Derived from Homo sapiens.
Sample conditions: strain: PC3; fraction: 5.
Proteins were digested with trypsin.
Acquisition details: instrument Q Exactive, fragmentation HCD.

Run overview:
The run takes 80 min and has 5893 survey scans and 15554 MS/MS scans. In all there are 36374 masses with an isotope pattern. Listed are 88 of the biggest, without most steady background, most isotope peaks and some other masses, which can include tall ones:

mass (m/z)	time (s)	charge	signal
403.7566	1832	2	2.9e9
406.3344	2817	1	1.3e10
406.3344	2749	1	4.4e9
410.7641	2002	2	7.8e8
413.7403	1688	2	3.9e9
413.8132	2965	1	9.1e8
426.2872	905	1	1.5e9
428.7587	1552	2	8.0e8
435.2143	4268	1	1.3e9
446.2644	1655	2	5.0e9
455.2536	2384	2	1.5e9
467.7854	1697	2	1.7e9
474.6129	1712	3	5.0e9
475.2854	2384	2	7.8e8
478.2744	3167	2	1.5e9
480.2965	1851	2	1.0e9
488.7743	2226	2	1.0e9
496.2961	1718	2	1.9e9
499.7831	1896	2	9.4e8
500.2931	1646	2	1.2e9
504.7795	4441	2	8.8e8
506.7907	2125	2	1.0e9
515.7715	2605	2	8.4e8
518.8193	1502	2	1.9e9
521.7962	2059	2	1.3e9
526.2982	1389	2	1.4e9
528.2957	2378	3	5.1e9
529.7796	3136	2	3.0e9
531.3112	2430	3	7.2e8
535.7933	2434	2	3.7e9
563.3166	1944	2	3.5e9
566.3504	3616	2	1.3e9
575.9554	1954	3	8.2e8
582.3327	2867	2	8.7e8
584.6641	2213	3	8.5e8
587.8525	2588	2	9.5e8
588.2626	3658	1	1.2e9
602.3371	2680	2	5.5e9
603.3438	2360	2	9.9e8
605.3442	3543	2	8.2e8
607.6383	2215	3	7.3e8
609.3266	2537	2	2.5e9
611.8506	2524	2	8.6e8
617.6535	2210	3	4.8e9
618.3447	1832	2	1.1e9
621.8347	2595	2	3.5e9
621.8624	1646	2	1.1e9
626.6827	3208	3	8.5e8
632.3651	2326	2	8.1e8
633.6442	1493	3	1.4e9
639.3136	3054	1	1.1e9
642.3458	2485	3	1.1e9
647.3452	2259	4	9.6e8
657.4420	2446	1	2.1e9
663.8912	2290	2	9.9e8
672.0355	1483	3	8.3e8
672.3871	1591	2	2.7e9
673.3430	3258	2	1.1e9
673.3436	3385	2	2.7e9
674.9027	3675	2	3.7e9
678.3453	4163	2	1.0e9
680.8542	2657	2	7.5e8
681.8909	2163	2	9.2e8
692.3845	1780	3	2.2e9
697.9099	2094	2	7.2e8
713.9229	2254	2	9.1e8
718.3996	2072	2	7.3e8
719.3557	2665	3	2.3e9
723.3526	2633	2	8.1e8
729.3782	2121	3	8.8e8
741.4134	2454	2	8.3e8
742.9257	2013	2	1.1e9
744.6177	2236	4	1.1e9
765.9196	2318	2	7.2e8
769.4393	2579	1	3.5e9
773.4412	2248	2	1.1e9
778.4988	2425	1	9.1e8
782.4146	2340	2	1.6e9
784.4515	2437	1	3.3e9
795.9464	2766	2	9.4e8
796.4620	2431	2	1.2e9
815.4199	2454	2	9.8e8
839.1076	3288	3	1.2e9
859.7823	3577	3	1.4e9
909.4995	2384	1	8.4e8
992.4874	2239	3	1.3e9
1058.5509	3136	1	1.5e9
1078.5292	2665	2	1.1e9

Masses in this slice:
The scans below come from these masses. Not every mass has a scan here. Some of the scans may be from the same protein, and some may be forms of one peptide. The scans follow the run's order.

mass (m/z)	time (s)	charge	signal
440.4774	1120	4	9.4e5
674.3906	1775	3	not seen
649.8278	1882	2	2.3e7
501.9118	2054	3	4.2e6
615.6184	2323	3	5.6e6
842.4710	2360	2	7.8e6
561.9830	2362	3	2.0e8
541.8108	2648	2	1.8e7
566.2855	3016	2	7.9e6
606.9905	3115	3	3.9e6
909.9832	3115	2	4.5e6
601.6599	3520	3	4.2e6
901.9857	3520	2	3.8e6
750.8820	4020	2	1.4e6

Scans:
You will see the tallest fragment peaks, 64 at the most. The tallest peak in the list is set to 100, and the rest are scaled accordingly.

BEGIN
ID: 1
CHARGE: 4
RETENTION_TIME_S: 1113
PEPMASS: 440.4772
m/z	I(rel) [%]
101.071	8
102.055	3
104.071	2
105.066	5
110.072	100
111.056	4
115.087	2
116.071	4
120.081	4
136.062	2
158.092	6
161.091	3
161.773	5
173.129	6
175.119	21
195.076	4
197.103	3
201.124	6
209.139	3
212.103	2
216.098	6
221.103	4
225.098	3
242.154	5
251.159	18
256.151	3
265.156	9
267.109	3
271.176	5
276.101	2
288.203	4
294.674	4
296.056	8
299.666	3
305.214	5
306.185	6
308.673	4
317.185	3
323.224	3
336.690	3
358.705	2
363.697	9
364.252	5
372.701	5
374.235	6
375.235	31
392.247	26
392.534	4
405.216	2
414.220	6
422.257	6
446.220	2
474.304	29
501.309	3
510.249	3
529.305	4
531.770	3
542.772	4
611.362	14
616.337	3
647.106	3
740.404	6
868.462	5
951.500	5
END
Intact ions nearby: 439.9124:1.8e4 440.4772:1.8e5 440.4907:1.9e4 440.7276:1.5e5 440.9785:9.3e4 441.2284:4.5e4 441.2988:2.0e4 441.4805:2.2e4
Rank 1: [TMTpro]-SHSQM[Oxidation]QEHVSLR
P(correct): 99%
Interpreted peaks:
* 175.119 = y1
* 288.203 = y2
* 375.235 = y3
* 474.304 = y4
* 611.362 = y5
* 306.185 = y5 2+
* 740.404 = y6
* 868.462 = y7
* 392.247 = b1
* 529.305 = b2
* 265.156 = b2 2+
* 616.337 = b3
* 308.673 = b3 2+
* 372.701 = b4 2+
* 446.220 = b5 2+
* 510.249 = b6 2+
* 158.092 = y1-NH3
* 271.176 = y2-NH3
* 951.500 = y8-CH4SO
* 256.151 = b2-H2O 2+
* 299.666 = b3-H2O 2+
* 363.697 = b4-H2O 2+
* 364.252 = a1
* 501.309 = a2
* 173.129 = internal-SL-CO
* 197.103 = internal-HS-CO
* 201.124 = internal-SL
* 216.098 = internal-SQ
* 225.098 = internal-HS
* 267.109 = internal-EH
* 276.101 = internal-QM[Oxidation]
* 101.071 = imm Q
* 102.055 = imm E
* 110.072 = imm H
* 305.214 = cleaved tag

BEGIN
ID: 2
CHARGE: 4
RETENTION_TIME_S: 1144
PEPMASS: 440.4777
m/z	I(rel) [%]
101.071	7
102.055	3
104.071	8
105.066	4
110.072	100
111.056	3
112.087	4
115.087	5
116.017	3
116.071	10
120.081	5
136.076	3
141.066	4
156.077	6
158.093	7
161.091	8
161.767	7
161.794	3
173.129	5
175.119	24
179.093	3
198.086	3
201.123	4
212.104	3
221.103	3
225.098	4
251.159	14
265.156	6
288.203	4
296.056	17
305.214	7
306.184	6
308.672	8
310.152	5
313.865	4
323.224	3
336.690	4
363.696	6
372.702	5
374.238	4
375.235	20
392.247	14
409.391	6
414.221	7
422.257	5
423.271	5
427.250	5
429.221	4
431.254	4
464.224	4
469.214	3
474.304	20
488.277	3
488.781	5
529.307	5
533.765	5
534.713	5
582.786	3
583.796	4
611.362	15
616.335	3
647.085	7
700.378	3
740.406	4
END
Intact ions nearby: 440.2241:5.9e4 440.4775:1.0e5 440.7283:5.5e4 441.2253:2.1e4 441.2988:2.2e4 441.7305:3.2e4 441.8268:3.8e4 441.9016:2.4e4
The same precursor as scan 1. The peaks in common include that scan's b4 2+, y1, y2, y3, y4, y5, y5 2+ and y6.
Rank 1: [TMTpro]-SHSQM[Oxidation]QEHVSLR
P(correct): 99%
Interpreted peaks:
* 175.119 = y1
* 288.203 = y2
* 375.235 = y3
* 474.304 = y4
* 611.362 = y5
* 306.184 = y5 2+
* 740.406 = y6
* 392.247 = b1
* 529.307 = b2
* 265.156 = b2 2+
* 616.335 = b3
* 308.672 = b3 2+
* 372.702 = b4 2+
* 158.093 = y1-NH3
* 363.696 = b4-H2O 2+
* 173.129 = internal-SL-CO
* 201.123 = internal-SL
* 225.098 = internal-HS
* 101.071 = imm Q
* 102.055 = imm E
* 110.072 = imm H
* 112.087 = imm R-NH3
* 305.214 = cleaved tag

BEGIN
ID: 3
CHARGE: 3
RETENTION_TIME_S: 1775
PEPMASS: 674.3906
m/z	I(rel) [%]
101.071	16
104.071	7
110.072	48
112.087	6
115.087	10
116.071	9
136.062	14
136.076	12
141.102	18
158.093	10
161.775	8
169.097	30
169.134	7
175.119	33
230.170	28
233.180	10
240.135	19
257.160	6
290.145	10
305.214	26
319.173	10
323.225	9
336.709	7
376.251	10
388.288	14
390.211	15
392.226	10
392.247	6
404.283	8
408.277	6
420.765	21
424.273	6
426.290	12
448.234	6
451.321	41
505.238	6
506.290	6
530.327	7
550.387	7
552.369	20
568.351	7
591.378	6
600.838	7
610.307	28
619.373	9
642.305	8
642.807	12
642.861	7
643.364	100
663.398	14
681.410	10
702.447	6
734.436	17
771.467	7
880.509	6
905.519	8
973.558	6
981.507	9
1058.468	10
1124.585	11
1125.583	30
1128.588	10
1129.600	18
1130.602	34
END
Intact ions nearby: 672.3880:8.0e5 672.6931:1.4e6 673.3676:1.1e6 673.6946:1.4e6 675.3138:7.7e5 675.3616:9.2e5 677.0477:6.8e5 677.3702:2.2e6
Rank 1: no reliable match

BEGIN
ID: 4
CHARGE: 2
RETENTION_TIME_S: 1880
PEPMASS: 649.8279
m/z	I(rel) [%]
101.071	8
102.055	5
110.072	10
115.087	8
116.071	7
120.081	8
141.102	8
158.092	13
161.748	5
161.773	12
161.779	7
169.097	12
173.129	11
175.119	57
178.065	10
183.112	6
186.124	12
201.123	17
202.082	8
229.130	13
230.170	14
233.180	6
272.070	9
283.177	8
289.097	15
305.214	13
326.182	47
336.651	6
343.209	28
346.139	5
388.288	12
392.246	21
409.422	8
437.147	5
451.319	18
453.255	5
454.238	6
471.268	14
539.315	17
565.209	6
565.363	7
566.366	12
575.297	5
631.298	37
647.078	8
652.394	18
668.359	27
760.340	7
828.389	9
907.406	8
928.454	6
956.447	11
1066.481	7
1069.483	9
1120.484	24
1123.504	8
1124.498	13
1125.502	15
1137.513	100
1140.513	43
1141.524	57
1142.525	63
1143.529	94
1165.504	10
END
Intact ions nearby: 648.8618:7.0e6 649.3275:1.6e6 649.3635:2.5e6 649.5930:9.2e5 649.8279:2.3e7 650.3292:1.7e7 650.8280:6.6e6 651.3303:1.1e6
Rank 1: [TMTpro]-SFEC[Carbamidomethyl]QPAR
P(correct): 99%
Interpreted peaks:
* 175.119 = y1
* 343.209 = y3
* 471.268 = y4
* 631.298 = y5
* 760.340 = y6
* 907.406 = y7
* 392.246 = b1
* 539.315 = b2
* 668.359 = b3
* 828.389 = b4
* 956.447 = b5
* 158.092 = y1-NH3
* 229.130 = y2-NH3
* 326.182 = y3-NH3
* 453.255 = y4-H2O
* 454.238 = y4-NH3
* 928.454 = a5
* 437.147 = internal-FEC[Carbamidomethyl]
* 565.209 = internal-FEC[Carbamidomethyl]Q
* 101.071 = imm Q
* 102.055 = imm E
* 120.081 = imm F
* 305.214 = cleaved tag

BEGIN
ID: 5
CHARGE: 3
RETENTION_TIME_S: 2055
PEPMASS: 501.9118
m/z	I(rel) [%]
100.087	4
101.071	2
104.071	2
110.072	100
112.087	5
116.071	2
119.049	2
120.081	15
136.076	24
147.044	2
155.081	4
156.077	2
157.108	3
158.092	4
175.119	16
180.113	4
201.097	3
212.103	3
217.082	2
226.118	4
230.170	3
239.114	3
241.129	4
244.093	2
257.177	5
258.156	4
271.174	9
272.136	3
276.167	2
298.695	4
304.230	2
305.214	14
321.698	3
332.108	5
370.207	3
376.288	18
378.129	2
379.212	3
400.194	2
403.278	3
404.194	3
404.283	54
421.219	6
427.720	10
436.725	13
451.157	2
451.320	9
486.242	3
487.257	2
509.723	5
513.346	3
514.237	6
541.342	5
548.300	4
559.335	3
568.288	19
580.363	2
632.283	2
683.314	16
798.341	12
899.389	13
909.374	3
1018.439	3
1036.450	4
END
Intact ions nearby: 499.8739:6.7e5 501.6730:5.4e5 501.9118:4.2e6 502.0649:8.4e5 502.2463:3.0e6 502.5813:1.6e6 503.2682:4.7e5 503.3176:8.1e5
Rank 1: [TMTpro]-VHTDDFYM[Oxidation]R
P(correct): 95%
Interpreted peaks:
* 175.119 = y1
* 632.283 = y4
* 404.283 = b1
* 541.342 = b2
* 271.174 = b2 2+
* 321.698 = b3 2+
* 379.212 = b4 2+
* 436.725 = b5 2+
* 157.108 = y1-H2O
* 158.092 = y1-NH3
* 258.156 = y2-CH4SO
* 421.219 = y3-CH4SO
* 568.288 = y4-CH4SO
* 683.314 = y5-CH4SO
* 798.341 = y6-CH4SO
* 899.389 = y7-CH4SO
* 1036.450 = y8-CH4SO
* 370.207 = b4-H2O 2+
* 427.720 = b5-H2O 2+
* 376.288 = a1
* 513.346 = a2
* 217.082 = internal-TD
* 239.114 = internal-HT
* 332.108 = internal-TDD
* 378.129 = internal-DDF
* 110.072 = imm H
* 112.087 = imm R-NH3
* 120.081 = imm F
* 136.076 = imm Y
* 305.214 = cleaved tag

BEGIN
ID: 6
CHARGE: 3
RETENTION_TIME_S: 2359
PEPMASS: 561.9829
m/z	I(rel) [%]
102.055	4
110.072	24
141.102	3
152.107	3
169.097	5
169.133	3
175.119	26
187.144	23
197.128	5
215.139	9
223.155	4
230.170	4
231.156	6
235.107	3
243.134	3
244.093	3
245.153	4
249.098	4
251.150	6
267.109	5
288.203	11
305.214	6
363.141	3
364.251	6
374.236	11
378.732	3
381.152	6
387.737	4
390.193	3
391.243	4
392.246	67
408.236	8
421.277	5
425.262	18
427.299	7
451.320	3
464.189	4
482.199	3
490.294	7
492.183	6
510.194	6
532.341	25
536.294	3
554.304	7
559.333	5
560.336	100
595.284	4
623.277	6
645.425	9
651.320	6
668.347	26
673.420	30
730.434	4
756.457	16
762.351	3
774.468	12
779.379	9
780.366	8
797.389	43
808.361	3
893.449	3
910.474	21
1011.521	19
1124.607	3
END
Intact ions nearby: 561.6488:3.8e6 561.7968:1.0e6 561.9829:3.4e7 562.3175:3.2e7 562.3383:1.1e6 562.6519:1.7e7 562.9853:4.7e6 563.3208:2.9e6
Rank 1: [TMTpro]-SPALTIENEHIR
P(correct): 99%
Interpreted peaks:
* 175.119 = y1
* 288.203 = y2
* 425.262 = y3
* 554.304 = y4
* 668.347 = y5
* 797.389 = y6
* 910.474 = y7
* 1011.521 = y8
* 1124.607 = y9
* 392.246 = b1
* 560.336 = b3
* 673.420 = b4
* 774.468 = b5
* 408.236 = y3-NH3
* 536.294 = y4-H2O
* 651.320 = y5-NH3
* 779.379 = y6-H2O
* 780.366 = y6-NH3
* 390.193 = y6-H2O 2+
* 893.449 = y7-NH3
* 756.457 = b5-H2O
* 364.251 = a1
* 532.341 = a3
* 645.425 = a4
* 141.102 = internal-PA-CO
* 169.097 = internal-PA
* 187.144 = internal-LT-CO
* 197.128 = internal-LT-H2O
* 215.139 = internal-LT
* 223.155 = internal-HI-CO
* 243.134 = internal-IE
* 244.093 = internal-EN
* 249.098 = internal-EH-H2O
* 251.150 = internal-HI
* 267.109 = internal-EH
* 363.141 = internal-NEH-H2O
* 381.152 = internal-NEH
* 510.194 = internal-ENEH
* 102.055 = imm E
* 110.072 = imm H
* 305.214 = cleaved tag

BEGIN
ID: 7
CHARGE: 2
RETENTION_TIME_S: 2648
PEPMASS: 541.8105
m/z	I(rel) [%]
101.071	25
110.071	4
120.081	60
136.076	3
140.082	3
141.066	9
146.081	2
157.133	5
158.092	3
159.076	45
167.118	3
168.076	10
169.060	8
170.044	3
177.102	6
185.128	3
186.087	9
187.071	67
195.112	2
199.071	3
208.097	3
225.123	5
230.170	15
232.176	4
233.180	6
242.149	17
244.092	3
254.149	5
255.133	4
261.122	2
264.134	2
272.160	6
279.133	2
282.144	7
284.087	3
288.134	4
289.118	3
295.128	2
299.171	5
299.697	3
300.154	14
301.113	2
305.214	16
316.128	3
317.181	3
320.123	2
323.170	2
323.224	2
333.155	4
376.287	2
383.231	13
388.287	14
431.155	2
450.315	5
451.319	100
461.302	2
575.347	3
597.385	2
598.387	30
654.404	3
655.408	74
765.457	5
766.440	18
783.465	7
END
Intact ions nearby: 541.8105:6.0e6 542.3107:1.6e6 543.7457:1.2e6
Rank 1: DALQGFK[TMTpro]
P(correct): 98%
Interpreted peaks:
* 451.319 = y1
* 598.387 = y2
* 655.408 = y3
* 783.465 = y4
* 187.071 = b2
* 300.154 = b3
* 765.457 = y4-H2O
* 766.440 = y4-NH3
* 169.060 = b2-H2O
* 282.144 = b3-H2O
* 159.076 = a2
* 272.160 = a3
* 157.133 = internal-AL-CO
* 158.092 = internal-QG-CO
* 185.128 = internal-AL
* 186.087 = internal-QG
* 242.149 = internal-LQ
* 299.171 = internal-LQG
* 333.155 = internal-QGF
* 101.071 = imm Q
* 120.081 = imm F
* 305.214 = cleaved tag

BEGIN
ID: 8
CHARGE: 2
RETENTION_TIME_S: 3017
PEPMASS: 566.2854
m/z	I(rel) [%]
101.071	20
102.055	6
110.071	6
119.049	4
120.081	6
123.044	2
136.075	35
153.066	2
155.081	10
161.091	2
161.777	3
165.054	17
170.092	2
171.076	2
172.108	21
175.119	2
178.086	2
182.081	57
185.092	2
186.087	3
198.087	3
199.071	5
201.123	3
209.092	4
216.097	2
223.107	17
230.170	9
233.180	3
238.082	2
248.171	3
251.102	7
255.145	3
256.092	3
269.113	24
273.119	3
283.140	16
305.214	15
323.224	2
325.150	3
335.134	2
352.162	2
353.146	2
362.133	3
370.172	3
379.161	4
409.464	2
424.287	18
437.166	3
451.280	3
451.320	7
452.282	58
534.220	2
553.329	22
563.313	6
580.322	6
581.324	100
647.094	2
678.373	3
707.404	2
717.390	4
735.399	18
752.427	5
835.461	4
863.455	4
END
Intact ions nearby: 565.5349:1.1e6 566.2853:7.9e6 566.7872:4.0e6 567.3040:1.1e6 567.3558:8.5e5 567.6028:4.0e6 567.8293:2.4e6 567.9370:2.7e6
Rank 1: [TMTpro]-FEPGQSY
P(correct): 99%
Interpreted peaks:
* 182.081 = y1
* 269.113 = y2
* 452.282 = b1
* 581.324 = b2
* 678.373 = b3
* 735.399 = b4
* 863.455 = b5
* 251.102 = y2-H2O
* 379.161 = y3-H2O
* 437.166 = y4-NH3
* 534.220 = y5-NH3
* 563.313 = b2-H2O
* 717.390 = b4-H2O
* 424.287 = a1
* 553.329 = a2
* 707.404 = a4
* 835.461 = a5
* 155.081 = internal-PG
* 186.087 = internal-GQ
* 198.087 = internal-QS-H2O
* 216.097 = internal-QS
* 273.119 = internal-GQS
* 283.140 = internal-PGQ
* 370.172 = internal-PGQS
* 101.071 = imm Q
* 102.055 = imm E
* 120.081 = imm F
* 136.075 = imm Y
* 305.214 = cleaved tag

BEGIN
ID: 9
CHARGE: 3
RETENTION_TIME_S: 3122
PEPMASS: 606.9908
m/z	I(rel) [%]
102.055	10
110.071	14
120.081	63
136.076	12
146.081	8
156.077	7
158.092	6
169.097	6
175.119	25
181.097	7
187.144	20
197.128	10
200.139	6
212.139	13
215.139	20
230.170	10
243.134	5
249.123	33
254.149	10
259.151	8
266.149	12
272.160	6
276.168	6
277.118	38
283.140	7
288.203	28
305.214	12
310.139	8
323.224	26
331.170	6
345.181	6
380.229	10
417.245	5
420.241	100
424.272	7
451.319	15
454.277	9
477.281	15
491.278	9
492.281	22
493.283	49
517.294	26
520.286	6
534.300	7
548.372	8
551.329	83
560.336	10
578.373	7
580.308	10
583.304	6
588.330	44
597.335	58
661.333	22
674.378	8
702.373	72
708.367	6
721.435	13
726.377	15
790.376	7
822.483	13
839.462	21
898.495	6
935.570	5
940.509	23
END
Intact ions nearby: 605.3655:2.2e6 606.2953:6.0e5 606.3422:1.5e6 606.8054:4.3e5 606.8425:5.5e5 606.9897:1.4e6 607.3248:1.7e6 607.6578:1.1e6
Rank 1: [TMTpro]-DPANITLEPM[Oxidation]EIR
P(correct): 98%
Interpreted peaks:
* 175.119 = y1
* 288.203 = y2
* 417.245 = y3
* 661.333 = y5
* 331.170 = y5 2+
* 790.376 = y6
* 420.241 = b1
* 517.294 = b2
* 588.330 = b3
* 702.373 = b4
* 158.092 = y1-NH3
* 597.335 = y5-CH4SO
* 726.377 = y6-CH4SO
* 839.462 = y7-CH4SO
* 940.509 = y8-CH4SO
* 898.495 = b6-H2O
* 560.336 = a3
* 674.378 = a4
* 283.140 = internal-PAN
* 102.055 = imm E
* 305.214 = cleaved tag

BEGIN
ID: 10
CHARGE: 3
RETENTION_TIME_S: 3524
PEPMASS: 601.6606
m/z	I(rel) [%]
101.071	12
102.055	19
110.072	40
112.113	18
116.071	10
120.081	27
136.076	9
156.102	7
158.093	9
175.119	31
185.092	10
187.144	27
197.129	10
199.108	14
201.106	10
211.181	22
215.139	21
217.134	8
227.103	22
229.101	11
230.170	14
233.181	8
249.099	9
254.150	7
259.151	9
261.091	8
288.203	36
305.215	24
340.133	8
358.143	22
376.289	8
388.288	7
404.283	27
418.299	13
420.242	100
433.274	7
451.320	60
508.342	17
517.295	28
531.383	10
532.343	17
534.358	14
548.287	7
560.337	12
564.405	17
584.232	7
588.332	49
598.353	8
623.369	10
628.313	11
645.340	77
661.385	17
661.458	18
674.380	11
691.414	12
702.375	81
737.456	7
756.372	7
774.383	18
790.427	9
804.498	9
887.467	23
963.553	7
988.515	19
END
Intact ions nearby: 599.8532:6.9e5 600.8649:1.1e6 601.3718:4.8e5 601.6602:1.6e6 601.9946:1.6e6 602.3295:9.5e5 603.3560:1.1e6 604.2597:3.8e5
Against scan 9, the neutral mass is about 15.99 Da lighter. The peaks in common include scan 9's b1, b2, b3, b4, y1 and y2. Moved by the same mass: that scan's y5 to 645.340, y6 to 774.383.
Rank 1: [TMTpro]-DPANITLEPMEIR
P(correct): 99%
Interpreted peaks:
* 175.119 = y1
* 288.203 = y2
* 548.287 = y4
* 645.340 = y5
* 774.383 = y6
* 887.467 = y7
* 988.515 = y8
* 420.242 = b1
* 517.295 = b2
* 588.332 = b3
* 702.375 = b4
* 158.093 = y1-NH3
* 628.313 = y5-NH3
* 756.372 = y6-H2O
* 560.337 = a3
* 674.380 = a4
* 187.144 = internal-IT-CO
* 197.129 = internal-IT-H2O
* 199.108 = internal-EP-CO
* 201.106 = internal-PM-CO
* 215.139 = internal-IT
* 227.103 = internal-EP
* 229.101 = internal-PM
* 261.091 = internal-ME
* 340.133 = internal-EPM-H2O
* 358.143 = internal-EPM
* 102.055 = imm E
* 305.215 = cleaved tag

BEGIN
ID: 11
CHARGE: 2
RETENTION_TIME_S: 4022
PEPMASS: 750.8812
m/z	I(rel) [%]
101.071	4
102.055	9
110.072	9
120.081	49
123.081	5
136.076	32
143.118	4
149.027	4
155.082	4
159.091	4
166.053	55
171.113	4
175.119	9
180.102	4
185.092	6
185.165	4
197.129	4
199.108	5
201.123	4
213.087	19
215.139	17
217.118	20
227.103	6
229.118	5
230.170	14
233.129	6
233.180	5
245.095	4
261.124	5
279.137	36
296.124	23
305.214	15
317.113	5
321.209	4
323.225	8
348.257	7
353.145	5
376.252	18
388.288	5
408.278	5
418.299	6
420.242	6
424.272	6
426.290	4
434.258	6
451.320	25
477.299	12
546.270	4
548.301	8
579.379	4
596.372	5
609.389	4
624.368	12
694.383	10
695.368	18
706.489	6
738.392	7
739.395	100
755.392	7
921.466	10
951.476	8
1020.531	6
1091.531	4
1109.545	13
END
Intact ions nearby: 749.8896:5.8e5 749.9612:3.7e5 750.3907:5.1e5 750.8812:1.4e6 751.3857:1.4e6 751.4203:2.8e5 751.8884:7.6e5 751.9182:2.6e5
Rank 1: [TMTpro]-ATFDPDTGLLM[Oxidation]
P(correct): 99%
Interpreted peaks:
* 166.053 = y1
* 279.137 = y2
* 376.252 = b1
* 477.299 = b2
* 624.368 = b3
* 739.395 = b4
* 951.476 = b6
* 1109.545 = b8
* 102.055 = y1-CH4SO
* 215.139 = y2-CH4SO
* 1091.531 = b8-H2O
* 348.257 = a1
* 596.372 = a3
* 143.118 = internal-GL-CO
* 171.113 = internal-GL
* 185.092 = internal-DP-CO
* 213.087 = internal-DP
* 120.081 = imm F
* 305.214 = cleaved tag

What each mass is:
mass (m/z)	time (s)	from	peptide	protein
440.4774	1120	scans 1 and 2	[TMTpro]-SHSQM[Oxidation]QEHVSLR	COL6A1
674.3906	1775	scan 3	unassigned	-
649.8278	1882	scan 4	[TMTpro]-SFEC[Carbamidomethyl]QPAR	COL6A1
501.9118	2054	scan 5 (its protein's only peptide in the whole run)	[TMTpro]-VHTDDFYM[Oxidation]R	SIPA1L1 (rests on one peptide)
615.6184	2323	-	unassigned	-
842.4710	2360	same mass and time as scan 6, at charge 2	[TMTpro]-SPALTIENEHIR	MAN2B1
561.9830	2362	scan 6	[TMTpro]-SPALTIENEHIR	MAN2B1
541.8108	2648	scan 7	DALQGFK[TMTpro]	SNRPA (or a close relative)
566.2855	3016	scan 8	[TMTpro]-FEPGQSY	COL6A1
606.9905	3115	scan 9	[TMTpro]-DPANITLEPM[Oxidation]EIR	MAN2B1
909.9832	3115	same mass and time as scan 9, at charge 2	[TMTpro]-DPANITLEPM[Oxidation]EIR	MAN2B1
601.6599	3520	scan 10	[TMTpro]-DPANITLEPMEIR	MAN2B1
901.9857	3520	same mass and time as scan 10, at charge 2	[TMTpro]-DPANITLEPMEIR	MAN2B1
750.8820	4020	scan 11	[TMTpro]-ATFDPDTGLLM[Oxidation]	MAN2B1

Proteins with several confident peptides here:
- Scans 1, 2, 4 and 8: 3 peptides of Collagen alpha-1(VI) chain (COL6A1, P12109). These scans cover residues 249-256, 653-659 and 666-677 of its 1028 residues.
- Scans 6, 9, 10 and 11: 3 peptides of Lysosomal alpha-mannosidase (MAN2B1, O00754). These scans cover residues 602-624 and 986-998 of its 1011 residues.